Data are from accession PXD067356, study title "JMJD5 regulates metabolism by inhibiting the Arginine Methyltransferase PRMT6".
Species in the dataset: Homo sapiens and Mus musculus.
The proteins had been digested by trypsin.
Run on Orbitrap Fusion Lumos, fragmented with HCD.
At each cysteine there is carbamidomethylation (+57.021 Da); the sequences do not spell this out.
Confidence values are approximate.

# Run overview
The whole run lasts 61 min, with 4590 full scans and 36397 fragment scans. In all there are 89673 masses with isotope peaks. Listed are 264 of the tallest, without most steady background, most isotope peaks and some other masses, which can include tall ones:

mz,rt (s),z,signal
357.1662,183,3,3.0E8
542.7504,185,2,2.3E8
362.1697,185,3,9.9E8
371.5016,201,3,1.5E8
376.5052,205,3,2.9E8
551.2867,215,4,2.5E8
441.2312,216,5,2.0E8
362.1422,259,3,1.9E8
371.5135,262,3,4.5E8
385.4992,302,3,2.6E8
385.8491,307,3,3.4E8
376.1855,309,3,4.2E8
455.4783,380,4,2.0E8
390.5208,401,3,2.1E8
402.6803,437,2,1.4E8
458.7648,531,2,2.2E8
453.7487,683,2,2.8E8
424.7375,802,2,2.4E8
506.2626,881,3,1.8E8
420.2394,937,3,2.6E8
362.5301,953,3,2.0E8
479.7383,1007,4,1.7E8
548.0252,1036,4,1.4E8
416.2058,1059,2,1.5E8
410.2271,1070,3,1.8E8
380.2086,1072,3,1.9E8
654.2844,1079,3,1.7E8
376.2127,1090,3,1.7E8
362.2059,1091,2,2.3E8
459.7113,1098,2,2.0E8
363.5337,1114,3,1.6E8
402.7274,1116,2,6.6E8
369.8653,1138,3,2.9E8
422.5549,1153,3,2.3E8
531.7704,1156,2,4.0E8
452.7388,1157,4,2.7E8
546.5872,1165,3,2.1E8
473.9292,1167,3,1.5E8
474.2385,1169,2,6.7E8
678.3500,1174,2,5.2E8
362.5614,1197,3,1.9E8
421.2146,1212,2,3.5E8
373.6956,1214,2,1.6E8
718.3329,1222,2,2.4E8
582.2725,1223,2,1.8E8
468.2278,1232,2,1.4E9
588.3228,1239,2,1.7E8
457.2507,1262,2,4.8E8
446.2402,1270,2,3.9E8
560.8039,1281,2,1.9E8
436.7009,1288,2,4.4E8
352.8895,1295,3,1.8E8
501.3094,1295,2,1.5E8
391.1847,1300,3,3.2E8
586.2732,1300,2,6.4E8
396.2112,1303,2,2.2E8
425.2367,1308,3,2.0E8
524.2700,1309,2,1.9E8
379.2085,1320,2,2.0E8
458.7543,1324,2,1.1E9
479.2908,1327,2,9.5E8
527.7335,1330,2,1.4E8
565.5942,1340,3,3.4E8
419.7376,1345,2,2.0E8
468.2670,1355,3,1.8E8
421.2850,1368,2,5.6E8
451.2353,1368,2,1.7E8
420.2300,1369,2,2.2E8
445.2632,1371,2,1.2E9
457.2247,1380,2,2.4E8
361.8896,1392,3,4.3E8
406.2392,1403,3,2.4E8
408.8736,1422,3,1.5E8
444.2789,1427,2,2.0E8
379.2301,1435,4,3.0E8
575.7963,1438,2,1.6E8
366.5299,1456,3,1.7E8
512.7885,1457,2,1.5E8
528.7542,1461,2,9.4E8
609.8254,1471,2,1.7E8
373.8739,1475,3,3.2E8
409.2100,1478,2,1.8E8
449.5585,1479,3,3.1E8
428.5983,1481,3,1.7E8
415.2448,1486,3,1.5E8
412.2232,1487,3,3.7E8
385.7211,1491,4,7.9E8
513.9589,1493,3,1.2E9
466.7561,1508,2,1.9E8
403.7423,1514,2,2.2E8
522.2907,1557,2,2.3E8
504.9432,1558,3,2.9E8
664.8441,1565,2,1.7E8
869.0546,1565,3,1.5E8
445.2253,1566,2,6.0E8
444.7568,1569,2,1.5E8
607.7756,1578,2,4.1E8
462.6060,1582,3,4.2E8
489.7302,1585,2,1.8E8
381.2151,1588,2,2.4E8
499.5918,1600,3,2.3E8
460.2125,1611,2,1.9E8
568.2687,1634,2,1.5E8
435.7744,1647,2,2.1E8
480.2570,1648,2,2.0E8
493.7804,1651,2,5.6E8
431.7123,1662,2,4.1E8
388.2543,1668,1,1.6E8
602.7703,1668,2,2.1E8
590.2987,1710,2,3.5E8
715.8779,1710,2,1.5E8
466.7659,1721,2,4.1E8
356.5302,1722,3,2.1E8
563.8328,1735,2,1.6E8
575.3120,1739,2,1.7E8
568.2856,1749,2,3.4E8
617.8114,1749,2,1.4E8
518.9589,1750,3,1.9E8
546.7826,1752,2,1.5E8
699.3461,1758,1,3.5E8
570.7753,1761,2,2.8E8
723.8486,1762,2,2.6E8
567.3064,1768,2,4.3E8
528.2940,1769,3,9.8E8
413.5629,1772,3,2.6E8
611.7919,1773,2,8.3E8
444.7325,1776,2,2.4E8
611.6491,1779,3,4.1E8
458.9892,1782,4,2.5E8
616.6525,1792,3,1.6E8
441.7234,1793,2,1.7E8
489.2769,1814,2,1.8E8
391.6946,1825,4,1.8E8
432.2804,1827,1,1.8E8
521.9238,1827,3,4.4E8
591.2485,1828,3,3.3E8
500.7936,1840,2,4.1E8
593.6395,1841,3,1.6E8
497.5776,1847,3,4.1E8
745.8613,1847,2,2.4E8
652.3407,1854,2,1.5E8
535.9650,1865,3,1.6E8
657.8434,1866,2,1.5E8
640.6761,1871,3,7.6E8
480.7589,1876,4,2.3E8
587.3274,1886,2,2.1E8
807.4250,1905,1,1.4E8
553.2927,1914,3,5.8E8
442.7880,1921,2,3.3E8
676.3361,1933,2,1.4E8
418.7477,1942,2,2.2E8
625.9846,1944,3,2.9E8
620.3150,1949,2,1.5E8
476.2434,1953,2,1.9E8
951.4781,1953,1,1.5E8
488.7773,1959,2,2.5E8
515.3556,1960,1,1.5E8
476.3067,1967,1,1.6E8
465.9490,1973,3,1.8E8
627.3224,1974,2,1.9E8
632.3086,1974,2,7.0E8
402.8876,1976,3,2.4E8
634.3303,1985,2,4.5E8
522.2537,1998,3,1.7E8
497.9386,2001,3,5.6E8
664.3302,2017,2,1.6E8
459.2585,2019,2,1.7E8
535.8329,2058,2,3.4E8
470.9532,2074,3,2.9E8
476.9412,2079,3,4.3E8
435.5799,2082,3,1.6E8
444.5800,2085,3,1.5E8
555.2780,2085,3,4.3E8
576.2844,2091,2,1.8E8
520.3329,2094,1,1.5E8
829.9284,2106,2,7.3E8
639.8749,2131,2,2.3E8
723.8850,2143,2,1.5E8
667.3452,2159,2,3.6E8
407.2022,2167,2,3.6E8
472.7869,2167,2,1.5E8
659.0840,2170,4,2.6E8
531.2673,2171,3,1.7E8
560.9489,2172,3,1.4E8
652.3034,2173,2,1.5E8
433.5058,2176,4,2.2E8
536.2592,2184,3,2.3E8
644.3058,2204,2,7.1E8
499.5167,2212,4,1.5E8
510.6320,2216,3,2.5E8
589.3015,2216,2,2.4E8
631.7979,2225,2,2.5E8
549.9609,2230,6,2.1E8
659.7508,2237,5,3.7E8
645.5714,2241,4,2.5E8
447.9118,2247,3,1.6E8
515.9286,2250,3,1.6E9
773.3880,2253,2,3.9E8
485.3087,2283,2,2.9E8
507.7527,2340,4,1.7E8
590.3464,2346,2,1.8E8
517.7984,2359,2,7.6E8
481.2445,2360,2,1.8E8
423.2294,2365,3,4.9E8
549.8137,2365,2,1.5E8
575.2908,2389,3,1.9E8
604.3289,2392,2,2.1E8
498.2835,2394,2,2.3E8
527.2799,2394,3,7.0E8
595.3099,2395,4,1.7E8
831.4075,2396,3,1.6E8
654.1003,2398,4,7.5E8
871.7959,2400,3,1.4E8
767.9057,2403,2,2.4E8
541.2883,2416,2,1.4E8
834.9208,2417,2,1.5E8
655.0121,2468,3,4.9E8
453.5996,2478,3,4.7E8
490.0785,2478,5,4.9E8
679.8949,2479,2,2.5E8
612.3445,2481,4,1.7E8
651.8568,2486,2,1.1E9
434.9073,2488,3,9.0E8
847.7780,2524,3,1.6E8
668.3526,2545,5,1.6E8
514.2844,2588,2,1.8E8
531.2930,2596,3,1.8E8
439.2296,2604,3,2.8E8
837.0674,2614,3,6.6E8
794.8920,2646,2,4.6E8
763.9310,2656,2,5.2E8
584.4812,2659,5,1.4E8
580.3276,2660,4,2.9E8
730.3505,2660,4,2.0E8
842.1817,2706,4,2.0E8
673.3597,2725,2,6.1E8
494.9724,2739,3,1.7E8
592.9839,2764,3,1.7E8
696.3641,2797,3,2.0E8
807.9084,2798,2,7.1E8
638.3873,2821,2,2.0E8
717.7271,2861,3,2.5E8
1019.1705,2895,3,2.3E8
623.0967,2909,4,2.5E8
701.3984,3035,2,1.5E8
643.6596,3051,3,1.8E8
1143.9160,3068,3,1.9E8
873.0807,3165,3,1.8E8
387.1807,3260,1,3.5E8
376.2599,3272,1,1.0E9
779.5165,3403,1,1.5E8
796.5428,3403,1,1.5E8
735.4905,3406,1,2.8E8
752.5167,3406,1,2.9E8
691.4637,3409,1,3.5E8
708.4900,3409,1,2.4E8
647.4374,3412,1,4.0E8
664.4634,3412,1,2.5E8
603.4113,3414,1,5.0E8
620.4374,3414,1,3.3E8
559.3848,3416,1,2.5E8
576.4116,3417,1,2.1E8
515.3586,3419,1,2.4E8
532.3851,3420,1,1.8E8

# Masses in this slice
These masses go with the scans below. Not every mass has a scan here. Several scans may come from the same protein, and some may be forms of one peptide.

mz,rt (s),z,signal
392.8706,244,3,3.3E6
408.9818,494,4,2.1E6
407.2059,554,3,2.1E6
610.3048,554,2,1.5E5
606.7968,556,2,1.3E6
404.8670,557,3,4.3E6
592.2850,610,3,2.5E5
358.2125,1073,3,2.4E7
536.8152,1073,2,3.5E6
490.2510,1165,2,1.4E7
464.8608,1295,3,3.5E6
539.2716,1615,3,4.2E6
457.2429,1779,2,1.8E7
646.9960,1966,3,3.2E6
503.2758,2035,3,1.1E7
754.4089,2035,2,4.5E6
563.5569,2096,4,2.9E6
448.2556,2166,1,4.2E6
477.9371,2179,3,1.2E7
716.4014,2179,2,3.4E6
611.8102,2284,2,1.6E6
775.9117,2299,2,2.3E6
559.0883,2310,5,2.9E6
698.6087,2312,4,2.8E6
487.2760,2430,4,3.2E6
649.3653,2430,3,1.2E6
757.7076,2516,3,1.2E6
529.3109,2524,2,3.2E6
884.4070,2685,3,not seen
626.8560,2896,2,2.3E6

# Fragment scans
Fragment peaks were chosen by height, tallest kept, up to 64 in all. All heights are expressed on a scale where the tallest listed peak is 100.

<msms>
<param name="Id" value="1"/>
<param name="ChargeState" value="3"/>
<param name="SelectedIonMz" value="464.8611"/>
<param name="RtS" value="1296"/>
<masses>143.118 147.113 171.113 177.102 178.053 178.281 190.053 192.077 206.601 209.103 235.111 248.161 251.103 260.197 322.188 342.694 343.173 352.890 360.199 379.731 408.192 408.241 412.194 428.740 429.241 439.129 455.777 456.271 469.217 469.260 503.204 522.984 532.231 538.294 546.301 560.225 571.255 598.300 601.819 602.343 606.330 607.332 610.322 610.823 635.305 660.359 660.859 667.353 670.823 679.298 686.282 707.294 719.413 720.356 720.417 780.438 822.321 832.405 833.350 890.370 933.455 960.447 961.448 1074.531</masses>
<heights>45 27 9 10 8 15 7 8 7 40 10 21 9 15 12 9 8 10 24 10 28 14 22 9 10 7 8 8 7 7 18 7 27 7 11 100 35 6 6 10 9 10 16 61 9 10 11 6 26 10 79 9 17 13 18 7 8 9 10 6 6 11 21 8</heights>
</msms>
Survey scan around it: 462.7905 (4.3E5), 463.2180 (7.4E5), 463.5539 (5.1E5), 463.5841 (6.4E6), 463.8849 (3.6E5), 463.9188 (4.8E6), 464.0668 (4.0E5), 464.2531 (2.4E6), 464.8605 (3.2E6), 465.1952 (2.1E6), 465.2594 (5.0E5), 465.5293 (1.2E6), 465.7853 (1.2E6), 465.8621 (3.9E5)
Peak assignments: 147.113 = y1; 248.161 = y2; 343.173 = b3; 408.192 = y3; 439.129 = int. DYC; 503.204 = b4; 532.231 = a5; 560.225 = b5; 571.255 = y4; 679.298 = a6; 686.282 = y5; 707.294 = b6; 822.321 = b7; 833.350 = y6; 890.370 = y7
Peptide matches:
1. REGCGFDYCTK (firm)
From: F-box only protein 5 (FBXO5, Q9UKT4)

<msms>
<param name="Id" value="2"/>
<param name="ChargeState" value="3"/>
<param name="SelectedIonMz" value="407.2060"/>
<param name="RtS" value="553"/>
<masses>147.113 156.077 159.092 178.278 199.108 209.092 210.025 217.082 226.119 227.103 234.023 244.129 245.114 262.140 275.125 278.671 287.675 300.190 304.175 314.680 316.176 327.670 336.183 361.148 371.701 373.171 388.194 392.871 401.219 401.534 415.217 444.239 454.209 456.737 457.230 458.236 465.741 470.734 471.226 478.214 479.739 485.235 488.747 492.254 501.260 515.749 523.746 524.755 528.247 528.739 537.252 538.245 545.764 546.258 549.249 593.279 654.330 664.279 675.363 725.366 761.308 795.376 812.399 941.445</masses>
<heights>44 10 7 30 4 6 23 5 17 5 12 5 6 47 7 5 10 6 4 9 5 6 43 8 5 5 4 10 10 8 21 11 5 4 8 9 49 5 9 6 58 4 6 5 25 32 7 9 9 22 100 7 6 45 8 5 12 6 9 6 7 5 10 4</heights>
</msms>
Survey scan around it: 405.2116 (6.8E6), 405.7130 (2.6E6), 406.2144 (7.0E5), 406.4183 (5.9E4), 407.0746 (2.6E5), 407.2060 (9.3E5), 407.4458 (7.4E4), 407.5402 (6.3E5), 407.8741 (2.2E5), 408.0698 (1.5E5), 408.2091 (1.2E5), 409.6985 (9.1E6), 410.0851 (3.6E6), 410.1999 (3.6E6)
Peak assignments: 147.113 = y1; 217.082 = int. SE; 244.129 = y2-H2O; 245.114 = y2-NH3; 262.140 = y2; 278.671 = b4^2+; 327.670 = b5-NH3^2+; 336.183 = b5^2+; 371.701 = b6^2+; 373.171 = y3-H2O; 401.534 = parent-NH3^3+; 415.217 = b7^2+; 454.209 = y8^2+; 470.734 = b8-H2O^2+; 471.226 = b8-NH3^2+; 478.214 = y4; 479.739 = b8^2+; 523.746 = y9-NH3^2+; 528.247 = b9-H2O^2+; 528.739 = b9-NH3^2+; 537.252 = b9^2+; 549.249 = y5; 654.330 = b5-NH3; 664.279 = y6; 725.366 = b6-NH3; 812.399 = b7-NH3; 941.445 = b8-NH3
Peptide matches:
1. [Carbamyl]-IRSRDASEDK (good)
From: Nuclear cap-binding protein subunit 3 (NCBP3, Q53F19)

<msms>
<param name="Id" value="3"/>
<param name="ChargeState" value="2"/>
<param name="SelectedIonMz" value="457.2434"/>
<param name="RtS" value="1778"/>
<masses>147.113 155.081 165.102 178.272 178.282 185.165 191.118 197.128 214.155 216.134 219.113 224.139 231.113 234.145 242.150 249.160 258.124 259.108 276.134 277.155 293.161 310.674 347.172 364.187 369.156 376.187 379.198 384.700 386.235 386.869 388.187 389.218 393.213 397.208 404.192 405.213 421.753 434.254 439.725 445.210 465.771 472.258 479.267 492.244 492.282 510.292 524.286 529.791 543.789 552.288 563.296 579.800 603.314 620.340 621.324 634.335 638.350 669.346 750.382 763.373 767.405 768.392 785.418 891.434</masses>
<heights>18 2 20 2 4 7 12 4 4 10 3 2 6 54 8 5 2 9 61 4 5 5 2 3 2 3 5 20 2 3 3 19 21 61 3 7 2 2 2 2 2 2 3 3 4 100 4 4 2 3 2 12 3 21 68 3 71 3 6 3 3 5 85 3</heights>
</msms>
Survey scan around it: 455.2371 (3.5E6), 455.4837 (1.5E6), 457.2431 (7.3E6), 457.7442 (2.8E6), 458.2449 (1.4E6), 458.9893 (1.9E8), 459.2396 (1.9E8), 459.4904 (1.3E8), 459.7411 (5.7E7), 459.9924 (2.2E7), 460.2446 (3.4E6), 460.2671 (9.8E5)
Peak assignments: 147.113 = y1; 191.118 = int. AF-CO; 214.155 = int. QL-CO; 216.134 = y2-H2O; 219.113 = int. AF; 234.145 = y2; 242.150 = int. QL; 249.160 = int. LY-CO; 258.124 = b3-H2O; 276.134 = b3; 277.155 = int. LY; 310.674 = y5-H2O^2+; 347.172 = int. AFQ; 364.187 = int. LYS; 379.198 = y3-H2O; 384.700 = y6-NH3^2+; 389.218 = int. FQL; 393.213 = y6^2+; 397.208 = y3; 404.192 = b4; 405.213 = int. QLY; 492.244 = int. QLYS; 492.282 = y4-H2O; 510.292 = y4; 620.340 = y5-H2O; 621.324 = y5-NH3; 638.350 = y5; 767.405 = y6-H2O; 768.392 = y6-NH3; 785.418 = y6
Peptide matches:
1. GAFQLYSK (firm)
From: F-box only protein 5 (FBXO5, Q9UKT4)

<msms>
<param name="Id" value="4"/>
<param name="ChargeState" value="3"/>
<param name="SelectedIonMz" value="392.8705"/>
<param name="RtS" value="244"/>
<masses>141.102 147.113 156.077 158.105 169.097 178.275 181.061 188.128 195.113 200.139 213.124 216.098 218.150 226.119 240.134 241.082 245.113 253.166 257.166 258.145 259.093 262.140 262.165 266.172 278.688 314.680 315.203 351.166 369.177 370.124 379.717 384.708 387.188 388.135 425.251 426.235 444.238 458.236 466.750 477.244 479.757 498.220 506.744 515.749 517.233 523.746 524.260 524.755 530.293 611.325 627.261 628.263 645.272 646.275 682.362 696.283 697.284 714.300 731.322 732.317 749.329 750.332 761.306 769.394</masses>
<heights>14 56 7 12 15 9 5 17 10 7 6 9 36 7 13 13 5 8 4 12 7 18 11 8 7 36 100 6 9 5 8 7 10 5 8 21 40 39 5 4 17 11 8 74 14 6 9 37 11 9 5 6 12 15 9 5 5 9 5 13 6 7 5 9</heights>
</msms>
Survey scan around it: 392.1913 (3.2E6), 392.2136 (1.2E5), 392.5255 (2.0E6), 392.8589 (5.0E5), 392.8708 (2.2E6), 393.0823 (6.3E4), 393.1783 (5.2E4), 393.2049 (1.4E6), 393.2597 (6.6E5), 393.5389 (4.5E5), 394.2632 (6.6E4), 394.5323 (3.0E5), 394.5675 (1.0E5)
Relative to scan 2, this peptide measures about 43.01 Da lighter. Recurring here: scan 2's y1 and y2. Shifted by that mass, divided by the ion's charge: that scan's b4^2+ to 257.166, b5^2+ to 314.680, b8^2+ to 458.236, b9^2+ to 515.749.
Peak assignments: 147.113 = y1; 245.113 = y2-NH3; 253.166 = b2-NH3; 257.166 = b4^2+; 262.140 = y2; 314.680 = b5^2+; 384.708 = b7-H2O^2+; 458.236 = b8^2+; 506.744 = b9-H2O^2+; 515.749 = b9^2+; 523.746 = y9-NH3^2+; 611.325 = b5-NH3; 682.362 = b6-NH3; 769.394 = b7-NH3
Peptide matches:
1. IRSRDASEDK (good)
From: Nuclear cap-binding protein subunit 3 (NCBP3, Q53F19)

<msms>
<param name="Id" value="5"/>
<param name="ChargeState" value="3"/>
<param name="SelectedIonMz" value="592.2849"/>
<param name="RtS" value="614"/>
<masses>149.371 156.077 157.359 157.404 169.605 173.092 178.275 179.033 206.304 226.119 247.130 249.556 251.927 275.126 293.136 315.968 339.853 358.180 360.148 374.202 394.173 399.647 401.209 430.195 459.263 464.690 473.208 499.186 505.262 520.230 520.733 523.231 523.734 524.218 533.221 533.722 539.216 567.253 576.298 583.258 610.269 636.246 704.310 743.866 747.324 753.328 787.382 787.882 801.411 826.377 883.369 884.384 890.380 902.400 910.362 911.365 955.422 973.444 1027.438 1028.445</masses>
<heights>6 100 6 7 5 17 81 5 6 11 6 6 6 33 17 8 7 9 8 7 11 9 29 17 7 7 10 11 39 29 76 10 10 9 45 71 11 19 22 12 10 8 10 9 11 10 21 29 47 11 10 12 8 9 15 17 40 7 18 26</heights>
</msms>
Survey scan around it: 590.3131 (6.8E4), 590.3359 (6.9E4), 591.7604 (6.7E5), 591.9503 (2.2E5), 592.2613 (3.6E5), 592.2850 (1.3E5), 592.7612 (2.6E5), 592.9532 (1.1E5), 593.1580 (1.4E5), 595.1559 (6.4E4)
Peak assignments: 173.092 = a2; 401.209 = y8^2+; 505.262 = y5; 576.298 = y6; 743.866 = y14^2+; 787.382 = y15^2+; 787.882 = y15^2+ iso1; 801.411 = y8; 826.377 = b8-H2O; 955.422 = b9-H2O
Peptide matches:
1. EASQSRGQEPQAPSSSK picked at isotope +1 (good)
From: Protein phosphatase 1 regulatory subunit 12C (PPP1R12C, Q9BZL4)

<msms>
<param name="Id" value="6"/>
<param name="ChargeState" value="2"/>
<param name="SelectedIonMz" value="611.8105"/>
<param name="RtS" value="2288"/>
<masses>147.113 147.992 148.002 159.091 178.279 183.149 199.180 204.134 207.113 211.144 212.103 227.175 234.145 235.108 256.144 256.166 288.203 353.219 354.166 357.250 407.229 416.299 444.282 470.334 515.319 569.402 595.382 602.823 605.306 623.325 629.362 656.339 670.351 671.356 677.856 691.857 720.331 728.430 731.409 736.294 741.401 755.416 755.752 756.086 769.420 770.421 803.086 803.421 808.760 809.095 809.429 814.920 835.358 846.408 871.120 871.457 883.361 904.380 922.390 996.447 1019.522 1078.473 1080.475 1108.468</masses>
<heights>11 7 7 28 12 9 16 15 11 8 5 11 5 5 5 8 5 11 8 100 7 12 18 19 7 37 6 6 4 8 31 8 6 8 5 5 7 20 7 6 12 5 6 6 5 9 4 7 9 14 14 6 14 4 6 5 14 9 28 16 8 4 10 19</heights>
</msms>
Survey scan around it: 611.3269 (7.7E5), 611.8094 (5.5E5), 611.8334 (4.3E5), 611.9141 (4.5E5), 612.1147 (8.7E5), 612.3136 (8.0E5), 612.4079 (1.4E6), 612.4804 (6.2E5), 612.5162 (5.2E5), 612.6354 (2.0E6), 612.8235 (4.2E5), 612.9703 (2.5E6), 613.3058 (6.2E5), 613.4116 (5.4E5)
Peak assignments: 147.113 = y1; 199.180 = a2; 204.134 = y2; 227.175 = b2; 736.294 = y6; 883.361 = y7; 996.447 = y8
Peptide matches:
1. LLLFCQEDGK (good)
From: Tripartite motif-containing protein 5 (TRIM5, Q9C035)
Probably co-isolated: DGRYLDDSWVNAPISK, charge 3, m/z 612.64; its peaks: 234.145 = y2; 444.282 = y4; 515.319 = y5; 605.306 = b5; 629.362 = y6; 720.331 = b6; 728.430 = y7; 835.358 = b7; 922.390 = b8; 1108.468 = b9

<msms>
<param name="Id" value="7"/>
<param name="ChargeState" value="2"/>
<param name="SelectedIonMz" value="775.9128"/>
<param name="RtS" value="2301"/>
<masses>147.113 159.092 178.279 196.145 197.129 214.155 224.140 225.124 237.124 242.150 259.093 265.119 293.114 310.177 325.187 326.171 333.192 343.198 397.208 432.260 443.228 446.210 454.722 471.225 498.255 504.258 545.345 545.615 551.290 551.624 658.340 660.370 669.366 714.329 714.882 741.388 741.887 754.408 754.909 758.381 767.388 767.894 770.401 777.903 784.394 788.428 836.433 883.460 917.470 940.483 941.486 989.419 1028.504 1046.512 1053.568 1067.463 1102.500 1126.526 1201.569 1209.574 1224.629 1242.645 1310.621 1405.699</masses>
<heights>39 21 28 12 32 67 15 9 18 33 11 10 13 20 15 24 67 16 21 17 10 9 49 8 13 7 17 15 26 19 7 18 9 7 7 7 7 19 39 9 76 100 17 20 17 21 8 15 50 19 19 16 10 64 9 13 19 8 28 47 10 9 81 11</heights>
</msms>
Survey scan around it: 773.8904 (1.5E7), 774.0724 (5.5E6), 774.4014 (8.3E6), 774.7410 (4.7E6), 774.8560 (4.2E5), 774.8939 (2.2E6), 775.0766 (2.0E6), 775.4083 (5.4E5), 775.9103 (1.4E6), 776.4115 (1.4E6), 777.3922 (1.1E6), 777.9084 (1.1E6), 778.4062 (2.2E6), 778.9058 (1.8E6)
Peak assignments: 147.113 = y1; 310.177 = y2; 397.208 = y3; 498.255 = y4; 669.366 = b6; 784.394 = b7; 883.460 = b8; 940.483 = b9; 941.486 = b9 iso1; 1053.568 = b10; 1224.629 = b12-NH3
Peptide matches:
1. [Carbamyl]-RALIGDDVGLTSYK (tentative)
From: Nuclear cap-binding protein subunit 3 (NCBP3, Q53F19), if the peptide is right

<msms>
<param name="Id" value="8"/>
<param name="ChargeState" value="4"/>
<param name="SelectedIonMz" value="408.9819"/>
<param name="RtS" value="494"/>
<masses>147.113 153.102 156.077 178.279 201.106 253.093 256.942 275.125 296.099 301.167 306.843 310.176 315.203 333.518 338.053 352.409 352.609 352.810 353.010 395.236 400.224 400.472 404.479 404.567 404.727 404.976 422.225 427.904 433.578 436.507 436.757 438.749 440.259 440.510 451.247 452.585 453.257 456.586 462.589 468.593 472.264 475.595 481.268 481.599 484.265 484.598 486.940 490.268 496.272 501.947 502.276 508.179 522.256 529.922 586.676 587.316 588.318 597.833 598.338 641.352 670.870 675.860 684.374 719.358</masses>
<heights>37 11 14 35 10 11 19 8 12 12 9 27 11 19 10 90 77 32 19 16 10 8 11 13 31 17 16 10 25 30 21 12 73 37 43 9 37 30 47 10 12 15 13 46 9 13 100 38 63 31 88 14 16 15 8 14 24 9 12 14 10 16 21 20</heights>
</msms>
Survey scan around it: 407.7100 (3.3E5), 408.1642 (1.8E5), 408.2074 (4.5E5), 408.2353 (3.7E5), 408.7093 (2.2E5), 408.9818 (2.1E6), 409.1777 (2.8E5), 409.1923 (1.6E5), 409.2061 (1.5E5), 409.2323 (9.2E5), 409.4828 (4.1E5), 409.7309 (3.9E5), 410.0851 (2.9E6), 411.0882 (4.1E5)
Peak assignments: 147.113 = y1; 301.167 = y6-NH3^2+; 306.843 = b7^3+; 404.479 = parent-H2O^4+; 404.567 = b10^3+; 404.727 = parent-NH3^4+; 404.976 = parent-NH3^4+ iso1; 422.225 = b3; 433.578 = b11^3+; 451.247 = b7-NH3^2+; 462.589 = b12^3+; 496.272 = b13^3+; 597.833 = b10-NH3^2+; 598.338 = b10-NH3^2+ iso1; 641.352 = b11-NH3^2+; 684.374 = b12-H2O^2+
Peptide matches:
1. RQHSRPRPPVSSTK (good)
From: Nuclear cap-binding protein subunit 3 (NCBP3, Q53F19)

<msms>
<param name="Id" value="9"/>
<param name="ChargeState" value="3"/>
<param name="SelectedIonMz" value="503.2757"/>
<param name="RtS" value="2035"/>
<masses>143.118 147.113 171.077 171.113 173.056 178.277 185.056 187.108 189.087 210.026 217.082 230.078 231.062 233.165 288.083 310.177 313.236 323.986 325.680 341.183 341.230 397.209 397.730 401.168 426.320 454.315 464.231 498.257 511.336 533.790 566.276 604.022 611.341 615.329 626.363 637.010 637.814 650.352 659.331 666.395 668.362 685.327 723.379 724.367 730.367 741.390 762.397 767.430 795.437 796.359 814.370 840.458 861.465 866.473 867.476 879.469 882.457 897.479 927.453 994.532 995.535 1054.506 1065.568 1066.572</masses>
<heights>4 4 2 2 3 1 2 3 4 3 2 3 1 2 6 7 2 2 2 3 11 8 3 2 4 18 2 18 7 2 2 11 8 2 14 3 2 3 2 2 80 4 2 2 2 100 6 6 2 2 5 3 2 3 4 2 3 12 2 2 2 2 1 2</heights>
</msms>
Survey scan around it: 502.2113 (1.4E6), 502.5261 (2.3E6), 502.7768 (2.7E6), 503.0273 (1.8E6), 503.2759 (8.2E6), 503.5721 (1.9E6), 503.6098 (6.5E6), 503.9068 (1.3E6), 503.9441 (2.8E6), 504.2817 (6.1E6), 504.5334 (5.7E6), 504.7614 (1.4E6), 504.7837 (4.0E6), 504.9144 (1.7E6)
Peak assignments: 143.118 = int. IG-CO; 147.113 = y1; 171.077 = int. TS-H2O; 171.113 = int. IG; 173.056 = int. GD; 189.087 = int. TS; 231.062 = int. DD; 288.083 = int. GDD; 310.177 = y2; 313.236 = a3; 325.680 = y6-H2O^2+; 341.230 = b3; 397.209 = y3; 401.168 = int. IGDD; 426.320 = a4; 454.315 = b4; 498.257 = y4; 511.336 = b5; 611.341 = y5; 626.363 = b6; 650.352 = y6-H2O; 668.362 = y6; 723.379 = b7-H2O; 724.367 = b7-NH3; 741.390 = b7; 767.430 = y7; 840.458 = b8; 879.469 = b9-H2O; 882.457 = y8; 897.479 = b9; 1054.506 = y10
Peptide matches:
1. RALIGDDVGLTSYK (firm)
From: Nuclear cap-binding protein subunit 3 (NCBP3, Q53F19)

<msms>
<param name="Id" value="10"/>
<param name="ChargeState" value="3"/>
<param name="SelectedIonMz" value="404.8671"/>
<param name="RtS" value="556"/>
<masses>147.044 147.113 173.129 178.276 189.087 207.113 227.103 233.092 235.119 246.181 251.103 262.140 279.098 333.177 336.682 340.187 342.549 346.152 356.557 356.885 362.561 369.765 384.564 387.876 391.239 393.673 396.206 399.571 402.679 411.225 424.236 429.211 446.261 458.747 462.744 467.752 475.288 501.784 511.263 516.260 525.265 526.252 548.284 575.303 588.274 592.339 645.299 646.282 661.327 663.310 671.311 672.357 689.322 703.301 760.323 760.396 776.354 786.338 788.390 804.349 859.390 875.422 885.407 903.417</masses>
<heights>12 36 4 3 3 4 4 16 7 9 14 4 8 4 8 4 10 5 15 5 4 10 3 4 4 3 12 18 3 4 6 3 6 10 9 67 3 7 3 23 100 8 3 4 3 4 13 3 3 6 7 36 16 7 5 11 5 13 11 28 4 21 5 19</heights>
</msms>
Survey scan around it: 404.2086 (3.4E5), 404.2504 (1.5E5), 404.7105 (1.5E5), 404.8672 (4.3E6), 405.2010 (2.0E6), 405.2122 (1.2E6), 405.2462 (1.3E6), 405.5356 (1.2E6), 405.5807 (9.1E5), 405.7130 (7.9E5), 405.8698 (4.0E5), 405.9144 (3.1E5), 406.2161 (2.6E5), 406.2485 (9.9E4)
Peak assignments: 147.113 = y1; 246.181 = y2; 251.103 = a2; 279.098 = b2; 424.236 = y8^2+; 458.747 = y9-H2O^2+; 467.752 = y9^2+; 475.288 = y5; 516.260 = y10-H2O^2+; 525.265 = y10^2+
Peptide matches:
1. YDSSREAGTVK (firm)
From: THO complex subunit 3 (THOC3, Q96J01)
Probably co-isolated: HPELADK, charge 2, m/z 405.21; its peaks: 235.119 = b2; 262.140 = y2; 333.177 = y3; 446.261 = y4; 548.284 = b5; 575.303 = y5; 663.310 = b6; 672.357 = y6

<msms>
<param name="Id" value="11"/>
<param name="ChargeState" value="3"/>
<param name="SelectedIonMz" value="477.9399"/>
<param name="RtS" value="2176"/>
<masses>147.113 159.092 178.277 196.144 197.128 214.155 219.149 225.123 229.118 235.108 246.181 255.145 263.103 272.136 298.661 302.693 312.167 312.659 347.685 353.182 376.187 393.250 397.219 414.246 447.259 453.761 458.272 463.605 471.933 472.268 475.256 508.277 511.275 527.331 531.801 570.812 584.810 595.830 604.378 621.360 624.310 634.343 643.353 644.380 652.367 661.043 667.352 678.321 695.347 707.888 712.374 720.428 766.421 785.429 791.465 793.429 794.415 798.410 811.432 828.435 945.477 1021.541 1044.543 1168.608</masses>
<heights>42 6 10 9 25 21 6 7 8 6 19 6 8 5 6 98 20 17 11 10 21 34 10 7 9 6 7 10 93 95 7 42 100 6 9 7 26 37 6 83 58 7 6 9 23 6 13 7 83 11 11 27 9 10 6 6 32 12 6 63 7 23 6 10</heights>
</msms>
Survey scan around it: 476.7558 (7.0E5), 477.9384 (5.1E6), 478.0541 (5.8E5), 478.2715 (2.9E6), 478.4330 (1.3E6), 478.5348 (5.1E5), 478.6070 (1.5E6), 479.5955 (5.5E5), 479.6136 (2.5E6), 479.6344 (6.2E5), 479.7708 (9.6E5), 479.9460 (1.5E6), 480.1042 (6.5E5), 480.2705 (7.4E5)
Peak assignments: 147.113 = y1; 197.128 = y3^2+; 214.155 = a2; 225.123 = b2-NH3; 229.118 = int. LD; 235.108 = int. DF-CO; 246.181 = y2; 255.145 = b4-NH3^2+; 263.103 = int. DF; 272.136 = int. RD; 312.167 = b5-H2O^2+; 312.659 = b5-NH3^2+; 347.685 = b6-H2O^2+; 353.182 = b3-NH3; 376.187 = int. LDF; 393.250 = y3; 397.219 = b7-H2O^2+; 453.761 = b8-H2O^2+; 471.933 = parent-H2O^3+; 472.268 = parent-H2O^3+ iso1; 475.256 = int. VLDF; 508.277 = y4; 511.275 = b9-H2O^2+; 531.801 = y9^2+; 584.810 = b10-H2O^2+; 595.830 = y10^2+; 621.360 = y5; 624.310 = b5-NH3; 634.343 = b11-H2O^2+; 643.353 = b11^2+; 652.367 = y11^2+; 695.347 = b6-NH3; 712.374 = b6; 720.428 = y6; 791.465 = y7; 793.429 = b7-H2O; 794.415 = b7-NH3; 1021.541 = b9-H2O; 1168.608 = b10-H2O
Peptide matches:
1. QIQRDAVLDFVK (good)
From: DISP complex protein LRCH3 (LRCH3, Q96II8)

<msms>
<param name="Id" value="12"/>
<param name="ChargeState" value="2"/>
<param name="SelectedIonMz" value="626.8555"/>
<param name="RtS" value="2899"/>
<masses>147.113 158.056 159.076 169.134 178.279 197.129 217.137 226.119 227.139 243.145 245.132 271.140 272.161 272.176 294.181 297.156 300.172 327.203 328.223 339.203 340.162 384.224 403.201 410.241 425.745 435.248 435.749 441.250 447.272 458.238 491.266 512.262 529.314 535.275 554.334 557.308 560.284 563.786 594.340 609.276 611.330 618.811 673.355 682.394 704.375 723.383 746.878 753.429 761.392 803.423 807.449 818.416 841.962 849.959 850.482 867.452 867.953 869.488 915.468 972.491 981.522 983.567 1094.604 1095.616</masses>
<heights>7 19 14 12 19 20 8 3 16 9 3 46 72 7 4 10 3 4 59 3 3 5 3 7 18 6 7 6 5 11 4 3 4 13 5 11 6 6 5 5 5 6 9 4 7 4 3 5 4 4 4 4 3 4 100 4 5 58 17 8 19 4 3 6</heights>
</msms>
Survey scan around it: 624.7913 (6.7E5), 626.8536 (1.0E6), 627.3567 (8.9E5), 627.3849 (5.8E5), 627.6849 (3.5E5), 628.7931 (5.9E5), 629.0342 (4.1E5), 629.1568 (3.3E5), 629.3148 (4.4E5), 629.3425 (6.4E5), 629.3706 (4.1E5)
Peak assignments: 147.113 = y1; 158.056 = b1; 243.145 = a2; 271.140 = b2; 384.224 = b3; 435.248 = y7^2+; 435.749 = y7^2+ iso1; 447.272 = int. PVLH; 560.284 = y4; 594.340 = int. PVLHF; 723.383 = int. PVLHFE; 869.488 = y7
Peptide matches:
1. [Carbamyl]-NLLPVLHFEK (fair)
From: F-box only protein 5 (FBXO5, Q9UKT4), if the peptide is right

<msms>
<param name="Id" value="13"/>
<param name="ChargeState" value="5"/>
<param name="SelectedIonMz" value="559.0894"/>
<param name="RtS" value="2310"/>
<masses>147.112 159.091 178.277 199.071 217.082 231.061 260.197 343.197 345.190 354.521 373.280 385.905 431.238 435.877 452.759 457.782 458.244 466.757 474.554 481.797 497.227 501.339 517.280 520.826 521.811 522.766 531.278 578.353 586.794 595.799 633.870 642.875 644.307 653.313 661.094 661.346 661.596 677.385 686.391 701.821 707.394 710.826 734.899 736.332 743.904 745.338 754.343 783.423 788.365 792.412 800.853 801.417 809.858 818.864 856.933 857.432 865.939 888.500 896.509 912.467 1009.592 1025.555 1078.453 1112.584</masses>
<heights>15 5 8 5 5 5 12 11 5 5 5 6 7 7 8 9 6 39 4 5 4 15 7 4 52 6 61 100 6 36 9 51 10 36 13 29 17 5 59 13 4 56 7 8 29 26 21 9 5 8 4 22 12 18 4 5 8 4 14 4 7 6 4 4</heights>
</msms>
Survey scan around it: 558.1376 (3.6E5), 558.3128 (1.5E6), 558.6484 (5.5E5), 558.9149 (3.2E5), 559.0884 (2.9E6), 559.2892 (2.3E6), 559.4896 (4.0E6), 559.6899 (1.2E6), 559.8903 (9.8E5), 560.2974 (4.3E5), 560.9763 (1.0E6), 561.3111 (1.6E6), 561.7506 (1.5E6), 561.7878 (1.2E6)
Peak assignments: 147.112 = y1; 159.091 = imm(W); 199.071 = int. SE-H2O; 217.082 = int. SE; 231.061 = int. DD; 260.197 = y2; 343.197 = b3; 354.521 = b10^3+; 373.280 = y3; 385.905 = y10^3+; 431.238 = b8^2+; 435.877 = b12^3+; 457.782 = y8^2+; 458.244 = b9-NH3^2+; 466.757 = b9^2+; 501.339 = y5; 521.811 = y9^2+; 522.766 = b10-NH3^2+; 531.278 = b10^2+; 578.353 = y10^2+; 586.794 = b11-H2O^2+; 595.799 = b11^2+; 633.870 = y11-H2O^2+; 642.875 = y11^2+; 644.307 = b12-H2O^2+; 653.313 = b12^2+; 677.385 = y12-H2O^2+; 686.391 = y12^2+; 701.821 = b13-H2O^2+; 707.394 = b6; 710.826 = b13^2+; 734.899 = y13-H2O^2+; 743.904 = y13^2+; 745.338 = b14-H2O^2+; 754.343 = b14^2+; 792.412 = y14-H2O^2+; 801.417 = y14^2+; 809.858 = b15-H2O^2+; 818.864 = b15^2+; 856.933 = y15-H2O^2+; 857.432 = y15-NH3^2+; 865.939 = y15^2+
Peptide matches:
1. KVDHRAPGAEEDDSELQRAWGALIK (firm)
From: Nuclear cap-binding protein subunit 3 (NCBP3, Q53F19)

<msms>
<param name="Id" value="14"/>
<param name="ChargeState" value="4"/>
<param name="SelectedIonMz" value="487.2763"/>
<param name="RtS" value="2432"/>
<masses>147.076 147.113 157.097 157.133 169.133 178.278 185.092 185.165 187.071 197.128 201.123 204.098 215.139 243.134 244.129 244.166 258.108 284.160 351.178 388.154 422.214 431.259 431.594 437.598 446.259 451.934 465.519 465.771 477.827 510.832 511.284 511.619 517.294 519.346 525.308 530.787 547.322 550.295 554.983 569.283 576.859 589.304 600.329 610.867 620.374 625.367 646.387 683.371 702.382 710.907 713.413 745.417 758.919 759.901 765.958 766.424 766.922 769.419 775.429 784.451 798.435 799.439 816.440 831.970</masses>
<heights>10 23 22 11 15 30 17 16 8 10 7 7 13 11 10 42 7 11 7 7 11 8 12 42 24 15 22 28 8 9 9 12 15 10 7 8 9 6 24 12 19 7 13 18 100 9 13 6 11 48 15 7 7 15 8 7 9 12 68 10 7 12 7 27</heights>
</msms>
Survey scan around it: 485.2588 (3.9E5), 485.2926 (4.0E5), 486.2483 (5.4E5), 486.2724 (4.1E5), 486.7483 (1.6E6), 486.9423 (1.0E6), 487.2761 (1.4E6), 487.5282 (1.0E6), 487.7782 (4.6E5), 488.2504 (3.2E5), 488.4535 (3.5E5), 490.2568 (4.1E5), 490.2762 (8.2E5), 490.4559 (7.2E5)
Peak assignments: 147.113 = y1; 157.097 = a2; 185.092 = b2; 284.160 = b3; 431.259 = y11^3+; 431.594 = y11^3+ iso1; 465.519 = y16^4+; 465.771 = y16^4+ iso1; 554.983 = y14^3+; 610.867 = y10^2+; 646.387 = y11^2+; 710.907 = y12^2+; 766.424 = y13-H2O^2+; 766.922 = y13-NH3^2+; 775.429 = y13^2+; 831.970 = y14^2+
Peptide matches:
1. SPVLEEAPFSRRFGLLK (good)
From: a variant or close relative of Protein phosphatase 1 regulatory subunit 12C (PPP1R12C, Q9BZL4)

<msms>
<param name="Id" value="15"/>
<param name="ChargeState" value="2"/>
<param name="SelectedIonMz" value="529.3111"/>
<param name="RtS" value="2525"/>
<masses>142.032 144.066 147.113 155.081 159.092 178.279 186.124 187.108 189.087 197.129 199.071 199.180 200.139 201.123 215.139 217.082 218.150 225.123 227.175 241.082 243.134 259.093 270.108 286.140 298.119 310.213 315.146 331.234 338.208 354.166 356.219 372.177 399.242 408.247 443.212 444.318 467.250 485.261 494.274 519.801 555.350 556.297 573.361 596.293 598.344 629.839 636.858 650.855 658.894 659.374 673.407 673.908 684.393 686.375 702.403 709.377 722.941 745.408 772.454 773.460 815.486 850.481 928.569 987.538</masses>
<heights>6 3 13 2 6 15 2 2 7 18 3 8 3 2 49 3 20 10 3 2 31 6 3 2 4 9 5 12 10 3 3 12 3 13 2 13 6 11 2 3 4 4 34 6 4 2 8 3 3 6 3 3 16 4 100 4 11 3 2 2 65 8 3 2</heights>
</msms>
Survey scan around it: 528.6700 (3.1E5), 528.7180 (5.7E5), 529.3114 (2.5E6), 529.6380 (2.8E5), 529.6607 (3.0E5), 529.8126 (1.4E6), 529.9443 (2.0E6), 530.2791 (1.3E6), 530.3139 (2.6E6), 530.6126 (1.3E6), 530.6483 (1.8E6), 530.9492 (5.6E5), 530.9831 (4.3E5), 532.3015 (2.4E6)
Peak assignments: 147.113 = y1; 199.180 = int. LI-CO; 200.139 = y2-H2O; 201.123 = y2-NH3; 215.139 = a2; 218.150 = y2; 225.123 = b2-H2O; 227.175 = int. LI; 241.082 = int. EE-H2O; 243.134 = b2; 259.093 = int. EE; 331.234 = y3; 338.208 = b3-H2O; 354.166 = int. IEE-H2O; 356.219 = b3; 372.177 = int. IEE; 399.242 = y7-H2O^2+; 408.247 = y7^2+; 444.318 = y4; 467.250 = b4-H2O; 485.261 = b4; 555.350 = y5-H2O; 573.361 = y5; 596.293 = b5-H2O; 684.393 = y6-H2O; 702.403 = y6; 709.377 = b6-H2O; 815.486 = y7; 928.569 = y8
Peptide matches:
1. ELIEELIAK (firm)
From: Nucleolar protein 14 (NOP14, P78316)

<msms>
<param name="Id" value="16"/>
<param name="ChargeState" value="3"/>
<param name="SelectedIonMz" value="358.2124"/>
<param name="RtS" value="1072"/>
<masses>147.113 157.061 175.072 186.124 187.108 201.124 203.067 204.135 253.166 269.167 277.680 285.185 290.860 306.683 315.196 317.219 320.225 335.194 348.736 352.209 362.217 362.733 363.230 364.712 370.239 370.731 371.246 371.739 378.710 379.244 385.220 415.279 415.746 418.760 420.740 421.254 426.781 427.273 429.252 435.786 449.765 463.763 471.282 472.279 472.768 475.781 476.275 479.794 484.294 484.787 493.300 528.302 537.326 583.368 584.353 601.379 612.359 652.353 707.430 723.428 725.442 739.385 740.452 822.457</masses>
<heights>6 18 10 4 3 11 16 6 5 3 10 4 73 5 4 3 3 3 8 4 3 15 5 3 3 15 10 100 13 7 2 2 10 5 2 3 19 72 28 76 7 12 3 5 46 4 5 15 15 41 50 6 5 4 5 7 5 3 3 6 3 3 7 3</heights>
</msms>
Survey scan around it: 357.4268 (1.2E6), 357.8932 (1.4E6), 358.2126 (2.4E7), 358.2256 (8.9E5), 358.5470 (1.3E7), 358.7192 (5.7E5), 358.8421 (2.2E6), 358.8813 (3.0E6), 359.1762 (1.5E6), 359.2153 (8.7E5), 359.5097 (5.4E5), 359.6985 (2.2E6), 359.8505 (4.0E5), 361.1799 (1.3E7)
Peak assignments: 147.113 = y1; 175.072 = a2; 186.124 = y2-H2O; 187.108 = y2-NH3; 203.067 = b2; 204.135 = y2; 253.166 = y6^3+; 290.860 = y7^3+; 317.219 = y3; 352.209 = parent-H2O^3+; 370.731 = y6-NH3^2+; 378.710 = b6^2+; 379.244 = y6^2+; 385.220 = int. DIR; 427.273 = y7-NH3^2+; 435.786 = y7^2+; 463.763 = b8^2+; 484.294 = y8-H2O^2+; 484.787 = y8-NH3^2+; 493.300 = y8^2+; 584.353 = y5-NH3; 601.379 = y5; 739.385 = b6-NH3; 740.452 = y6-NH3
Peptide matches:
1. SDIRQRLGK (firm)
From: Nuclear cap-binding protein subunit 3 (NCBP3, Q53F19)

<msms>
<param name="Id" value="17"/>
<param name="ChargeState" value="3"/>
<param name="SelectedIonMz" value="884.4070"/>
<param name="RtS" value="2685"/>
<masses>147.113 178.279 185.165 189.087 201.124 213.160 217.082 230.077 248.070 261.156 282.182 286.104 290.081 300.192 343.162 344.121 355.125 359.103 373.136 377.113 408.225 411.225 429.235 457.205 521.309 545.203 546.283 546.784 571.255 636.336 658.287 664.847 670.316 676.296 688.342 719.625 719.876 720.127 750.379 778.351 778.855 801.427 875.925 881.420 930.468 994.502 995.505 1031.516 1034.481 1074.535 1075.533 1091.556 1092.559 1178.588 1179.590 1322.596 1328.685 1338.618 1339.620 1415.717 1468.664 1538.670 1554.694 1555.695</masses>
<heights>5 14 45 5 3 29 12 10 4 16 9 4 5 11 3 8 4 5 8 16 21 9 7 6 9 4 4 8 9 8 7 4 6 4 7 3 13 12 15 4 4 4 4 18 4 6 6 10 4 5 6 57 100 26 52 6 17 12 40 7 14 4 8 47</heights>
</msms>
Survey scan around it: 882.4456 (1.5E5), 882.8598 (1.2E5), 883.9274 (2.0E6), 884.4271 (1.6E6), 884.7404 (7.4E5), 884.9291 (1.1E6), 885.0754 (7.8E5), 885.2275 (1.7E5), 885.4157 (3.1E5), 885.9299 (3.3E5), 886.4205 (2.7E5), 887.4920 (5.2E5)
Peak assignments: 147.113 = y1; 230.077 = b2; 344.121 = b3; 457.205 = b4; 664.847 = y11^2+; 688.342 = y5; 801.427 = y6; 930.468 = y7; 1031.516 = y8; 1328.685 = y11; 1415.717 = y12
Peptide matches:
1. NDNLQFSQCESPSLTELFQEHK (good)
From: Isoform 2 of HBS1-like protein (HBS1L, Q9Y450-2)
Probably co-isolated: VLSECSPLMNDIFNK, charge 2, m/z 883.93; its peaks: 213.160 = b2; 261.156 = y2; 300.192 = b3; 408.225 = y3; 429.235 = b4; 521.309 = y4; 636.336 = y5; 676.296 = b6; 750.379 = y6; 881.420 = y7; 994.502 = y8; 1091.556 = y9; 1178.588 = y10; 1338.618 = y11; 1554.694 = y13

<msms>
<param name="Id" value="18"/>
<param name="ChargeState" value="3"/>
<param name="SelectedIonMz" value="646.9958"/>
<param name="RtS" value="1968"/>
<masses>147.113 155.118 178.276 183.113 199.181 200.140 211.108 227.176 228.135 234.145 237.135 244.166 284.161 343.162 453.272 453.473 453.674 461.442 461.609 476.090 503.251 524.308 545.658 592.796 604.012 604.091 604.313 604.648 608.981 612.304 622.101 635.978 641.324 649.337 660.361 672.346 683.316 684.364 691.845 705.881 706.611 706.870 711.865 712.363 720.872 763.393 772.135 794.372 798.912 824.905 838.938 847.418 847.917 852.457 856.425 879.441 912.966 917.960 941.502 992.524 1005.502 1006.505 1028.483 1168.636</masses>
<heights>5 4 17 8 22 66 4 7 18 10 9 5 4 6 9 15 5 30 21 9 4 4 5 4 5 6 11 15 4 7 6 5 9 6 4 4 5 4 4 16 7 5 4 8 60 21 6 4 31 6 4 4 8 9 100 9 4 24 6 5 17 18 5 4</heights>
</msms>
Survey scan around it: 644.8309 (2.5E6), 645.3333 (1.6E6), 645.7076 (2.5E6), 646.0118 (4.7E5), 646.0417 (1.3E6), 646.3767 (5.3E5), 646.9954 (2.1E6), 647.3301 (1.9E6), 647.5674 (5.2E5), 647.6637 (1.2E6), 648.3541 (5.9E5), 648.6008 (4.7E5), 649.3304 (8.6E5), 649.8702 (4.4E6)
Peak assignments: 147.113 = y1; 199.181 = int. LL-CO; 200.140 = a2; 211.108 = b2-NH3; 227.176 = int. LL; 228.135 = b2; 234.145 = y2; 343.162 = b3; 592.796 = y10^2+; 608.981 = y16^3+; 641.324 = parent-NH3^3+; 649.337 = y11^2+; 705.881 = y12^2+; 763.393 = y13^2+; 794.372 = y7; 798.912 = y14^2+; 847.418 = y15-H2O^2+; 847.917 = y15-NH3^2+; 856.425 = y15^2+; 912.966 = y16^2+; 1028.483 = y9
Peptide matches:
1. NLDADLLRPHASECISK (firm)
From: Isoform 2 of HBS1-like protein (HBS1L, Q9Y450-2)

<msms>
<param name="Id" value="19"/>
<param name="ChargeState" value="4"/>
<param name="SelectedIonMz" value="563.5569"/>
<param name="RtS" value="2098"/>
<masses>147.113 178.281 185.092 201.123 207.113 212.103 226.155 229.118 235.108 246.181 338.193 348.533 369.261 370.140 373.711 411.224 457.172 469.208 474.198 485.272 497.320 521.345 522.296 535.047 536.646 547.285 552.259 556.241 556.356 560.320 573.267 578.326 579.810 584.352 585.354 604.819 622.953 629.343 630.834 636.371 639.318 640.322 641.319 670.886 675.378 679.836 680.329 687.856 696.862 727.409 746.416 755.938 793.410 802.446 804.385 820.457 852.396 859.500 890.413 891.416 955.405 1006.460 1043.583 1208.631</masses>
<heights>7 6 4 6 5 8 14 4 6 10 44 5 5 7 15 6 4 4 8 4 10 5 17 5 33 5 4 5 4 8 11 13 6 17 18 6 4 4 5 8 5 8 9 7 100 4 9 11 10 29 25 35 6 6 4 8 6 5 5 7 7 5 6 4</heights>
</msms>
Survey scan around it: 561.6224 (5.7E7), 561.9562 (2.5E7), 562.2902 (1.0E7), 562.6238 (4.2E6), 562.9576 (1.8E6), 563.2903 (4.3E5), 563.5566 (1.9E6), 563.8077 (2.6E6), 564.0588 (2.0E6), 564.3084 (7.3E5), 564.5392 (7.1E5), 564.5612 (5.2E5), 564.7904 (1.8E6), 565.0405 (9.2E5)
Peak assignments: 147.113 = y1; 185.092 = int. PS; 201.123 = int. SI; 212.103 = b2; 226.155 = int. PK; 338.193 = y6^2+; 348.533 = y10^3+; 373.711 = y7^2+; 411.224 = int. PVVD; 457.172 = b4-NH3; 474.198 = b4; 485.272 = y14^3+; 521.345 = int. PKPVV; 522.296 = y10^2+; 535.047 = y20^4+; 556.241 = b5-NH3; 560.320 = y16^3+; 573.267 = b5; 578.326 = y5; 579.810 = y11^2+; 604.819 = b11^2+; 629.343 = y12^2+; 636.371 = int. PKPVVD; 675.378 = y6; 687.856 = b13-H2O^2+; 696.862 = b13^2+; 727.409 = y14^2+; 746.416 = y7; 859.500 = y8; 1043.583 = y10; 1208.631 = b11
Peptide matches:
1. NPDFVPKPVVDPSIAPSSRTK (firm)
From: Isoform 2 of HBS1-like protein (HBS1L, Q9Y450-2)

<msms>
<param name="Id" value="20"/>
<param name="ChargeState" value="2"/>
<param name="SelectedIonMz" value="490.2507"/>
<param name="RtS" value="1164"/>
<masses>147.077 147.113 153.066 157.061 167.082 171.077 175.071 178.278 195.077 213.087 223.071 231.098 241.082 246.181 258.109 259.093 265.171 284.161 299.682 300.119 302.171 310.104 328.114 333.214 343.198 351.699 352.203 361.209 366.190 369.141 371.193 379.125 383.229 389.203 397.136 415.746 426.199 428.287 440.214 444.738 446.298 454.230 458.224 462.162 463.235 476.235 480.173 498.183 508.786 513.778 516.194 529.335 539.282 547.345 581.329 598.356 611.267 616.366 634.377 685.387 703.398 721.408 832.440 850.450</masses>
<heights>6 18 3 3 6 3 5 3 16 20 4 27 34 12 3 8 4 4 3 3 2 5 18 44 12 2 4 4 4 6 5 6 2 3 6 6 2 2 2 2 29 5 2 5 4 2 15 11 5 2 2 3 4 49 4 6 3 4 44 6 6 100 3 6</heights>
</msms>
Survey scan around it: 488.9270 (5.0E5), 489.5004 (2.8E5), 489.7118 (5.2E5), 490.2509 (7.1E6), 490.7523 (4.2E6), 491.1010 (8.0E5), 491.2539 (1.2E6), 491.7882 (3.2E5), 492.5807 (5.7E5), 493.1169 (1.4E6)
Peak assignments: 147.077 = int. SS-CO; 147.113 = y1; 157.061 = int. SS-H2O; 175.071 = int. SS; 231.098 = a2; 241.082 = b2-H2O; 246.181 = y2; 259.093 = b2; 265.171 = y5-H2O^2+; 284.161 = int. STL-H2O; 302.171 = int. STL; 328.114 = b3-H2O; 333.214 = y3; 352.203 = y7-H2O^2+; 361.209 = y7^2+; 389.203 = int. SSTL; 428.287 = y4-H2O; 446.298 = y4; 516.194 = b5-H2O; 529.335 = y5-H2O; 547.345 = y5; 616.366 = y6-H2O; 634.377 = y6; 703.398 = y7-H2O; 721.408 = y7; 832.440 = y8-H2O; 850.450 = y8
Peptide matches:
1. EESSTLSVK (firm)
From: F-box only protein 5 (FBXO5, Q9UKT4)

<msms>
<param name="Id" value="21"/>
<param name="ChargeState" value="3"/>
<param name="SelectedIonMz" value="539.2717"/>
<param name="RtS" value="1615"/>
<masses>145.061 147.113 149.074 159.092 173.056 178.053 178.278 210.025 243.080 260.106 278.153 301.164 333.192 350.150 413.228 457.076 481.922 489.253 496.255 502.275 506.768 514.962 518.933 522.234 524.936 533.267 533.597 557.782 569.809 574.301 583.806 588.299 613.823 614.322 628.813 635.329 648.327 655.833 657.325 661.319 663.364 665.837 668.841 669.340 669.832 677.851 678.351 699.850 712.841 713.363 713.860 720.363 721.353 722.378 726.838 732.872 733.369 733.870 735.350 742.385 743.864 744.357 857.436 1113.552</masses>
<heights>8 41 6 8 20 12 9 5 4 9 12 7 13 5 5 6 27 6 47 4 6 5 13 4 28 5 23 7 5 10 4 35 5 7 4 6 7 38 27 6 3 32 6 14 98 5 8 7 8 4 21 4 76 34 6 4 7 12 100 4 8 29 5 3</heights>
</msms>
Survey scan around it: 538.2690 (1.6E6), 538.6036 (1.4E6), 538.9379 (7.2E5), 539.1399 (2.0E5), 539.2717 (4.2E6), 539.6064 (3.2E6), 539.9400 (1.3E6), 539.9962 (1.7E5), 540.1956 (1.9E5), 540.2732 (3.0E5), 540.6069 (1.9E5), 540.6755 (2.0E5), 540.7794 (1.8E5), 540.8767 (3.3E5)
Peak assignments: 145.061 = a1; 147.113 = y1; 173.056 = b1; 278.153 = y2; 481.922 = y12^3+; 506.768 = b9^2+; 533.267 = parent-H2O^3+; 533.597 = parent-NH3^3+; 588.299 = b10^2+; 628.813 = y10-NH3^2+; 657.325 = y11-NH3^2+; 661.319 = b11-NH3^2+; 665.837 = y11^2+; 669.832 = b11^2+; 713.860 = y12-NH3^2+; 722.378 = y12^2+; 726.838 = b12-NH3^2+; 735.350 = b12^2+; 1113.552 = y8-H2O
Peptide matches:
1. [Carbamyl]-ELGAARRSQYYMK (good)
From: Nuclear cap-binding protein subunit 3 (NCBP3, Q53F19)

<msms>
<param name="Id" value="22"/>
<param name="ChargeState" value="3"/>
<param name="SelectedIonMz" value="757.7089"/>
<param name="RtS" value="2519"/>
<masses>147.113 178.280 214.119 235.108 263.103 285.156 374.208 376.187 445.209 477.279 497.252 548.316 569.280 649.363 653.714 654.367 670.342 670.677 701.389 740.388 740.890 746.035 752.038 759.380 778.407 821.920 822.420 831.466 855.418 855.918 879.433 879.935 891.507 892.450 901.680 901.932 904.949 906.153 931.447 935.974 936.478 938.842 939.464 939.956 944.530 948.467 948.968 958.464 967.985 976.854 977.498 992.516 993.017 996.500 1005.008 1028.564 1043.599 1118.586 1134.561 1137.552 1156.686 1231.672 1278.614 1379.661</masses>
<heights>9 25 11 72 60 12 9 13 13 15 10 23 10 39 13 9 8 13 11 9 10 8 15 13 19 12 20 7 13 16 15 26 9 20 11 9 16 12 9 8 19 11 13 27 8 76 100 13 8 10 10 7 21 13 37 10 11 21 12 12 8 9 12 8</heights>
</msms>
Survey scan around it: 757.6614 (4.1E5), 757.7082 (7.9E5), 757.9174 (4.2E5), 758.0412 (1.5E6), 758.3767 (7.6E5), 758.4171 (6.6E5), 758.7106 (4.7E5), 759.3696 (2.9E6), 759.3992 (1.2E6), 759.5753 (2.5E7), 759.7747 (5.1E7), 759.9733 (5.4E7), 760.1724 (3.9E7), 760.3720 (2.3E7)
Peak assignments: 147.113 = y1; 235.108 = a2; 263.103 = b2; 376.187 = b3; 445.209 = b4-H2O; 477.279 = y4; 497.252 = y9^2+; 548.316 = y5; 569.280 = y11^2+; 649.363 = y6; 670.342 = y19^3+; 670.677 = y19^3+ iso1; 752.038 = parent-NH3^3+; 778.407 = y7; 831.466 = b7; 855.418 = y16^2+; 855.918 = y16^2+ iso1; 892.450 = y8; 904.949 = y17^2+; 939.464 = y18-H2O^2+; 939.956 = y18-NH3^2+; 948.467 = y18^2+; 948.968 = y18^2+ iso1; 996.500 = y19-NH3^2+; 1005.008 = y19^2+; 1134.561 = b10; 1137.552 = y11; 1278.614 = b12; 1379.661 = b13
Peptide matches:
1. DFISVLRGMDGSTNETASSRK (firm)
From: RRP15-like protein (RRP15, Q9Y3B9)

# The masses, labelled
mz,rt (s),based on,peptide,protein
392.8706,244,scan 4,IRSRDASEDK,NCBP3
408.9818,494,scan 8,RQHSRPRPPVSSTK,NCBP3
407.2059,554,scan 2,[Carbamyl]-IRSRDASEDK,NCBP3
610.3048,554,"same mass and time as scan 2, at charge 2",[Carbamyl]-IRSRDASEDK,NCBP3
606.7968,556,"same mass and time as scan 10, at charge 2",YDSSREAGTVK,THOC3
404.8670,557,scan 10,YDSSREAGTVK,THOC3
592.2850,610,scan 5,EASQSRGQEPQAPSSSK picked at isotope +1,PPP1R12C
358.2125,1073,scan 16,SDIRQRLGK,NCBP3
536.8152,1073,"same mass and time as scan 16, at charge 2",SDIRQRLGK,NCBP3
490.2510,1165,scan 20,EESSTLSVK,FBXO5
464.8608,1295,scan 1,REGCGFDYCTK,FBXO5
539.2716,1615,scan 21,[Carbamyl]-ELGAARRSQYYMK,NCBP3
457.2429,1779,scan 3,GAFQLYSK,FBXO5
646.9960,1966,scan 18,NLDADLLRPHASECISK,HBS1L
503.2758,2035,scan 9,RALIGDDVGLTSYK,NCBP3
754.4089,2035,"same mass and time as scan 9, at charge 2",RALIGDDVGLTSYK,NCBP3
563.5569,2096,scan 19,NPDFVPKPVVDPSIAPSSRTK,HBS1L
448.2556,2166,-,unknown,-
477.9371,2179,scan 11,QIQRDAVLDFVK,LRCH3
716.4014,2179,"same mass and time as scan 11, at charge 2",QIQRDAVLDFVK,LRCH3
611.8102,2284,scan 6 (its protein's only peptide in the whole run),LLLFCQEDGK,TRIM5 (rests on one peptide)
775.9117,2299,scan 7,[Carbamyl]-RALIGDDVGLTSYK (only a guess),"NCBP3, if the peptide is right"
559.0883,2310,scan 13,KVDHRAPGAEEDDSELQRAWGALIK,NCBP3
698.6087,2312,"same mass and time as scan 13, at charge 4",KVDHRAPGAEEDDSELQRAWGALIK,NCBP3
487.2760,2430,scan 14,SPVLEEAPFSRRFGLLK,a variant or close relative of PPP1R12C
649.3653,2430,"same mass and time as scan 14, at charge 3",SPVLEEAPFSRRFGLLK,a variant or close relative of PPP1R12C
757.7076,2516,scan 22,DFISVLRGMDGSTNETASSRK,RRP15
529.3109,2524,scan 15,ELIEELIAK,NOP14
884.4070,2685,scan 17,NDNLQFSQCESPSLTELFQEHK,HBS1L
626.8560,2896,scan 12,[Carbamyl]-NLLPVLHFEK (uncertain),"FBXO5, if the peptide is right"

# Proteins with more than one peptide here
- Scans 1, 3 and 20: 3 peptides of F-box only protein 5 (FBXO5, Q9UKT4). These scans cover residues 38-46, 290-297 and 398-408 of its 447 residues. Scan 12 may belong here too.
- Scans 2, 4, 8, 9, 13, 16 and 21: 6 peptides of Nuclear cap-binding protein subunit 3 (NCBP3, Q53F19). These scans cover residues 187-196, 270-282, 316-329, 474-496 and 562-586 of its 620 residues. Scan 7 may belong here too.
- Scans 5 and 14: 2 peptides of Protein phosphatase 1 regulatory subunit 12C (PPP1R12C, Q9BZL4) or of its close relatives.
- Scans 17, 18 and 19: 3 peptides of Isoform 2 of HBS1-like protein (HBS1L, Q9Y450-2). These scans cover residues 257-273, 363-384 and 498-518 of its 632 residues.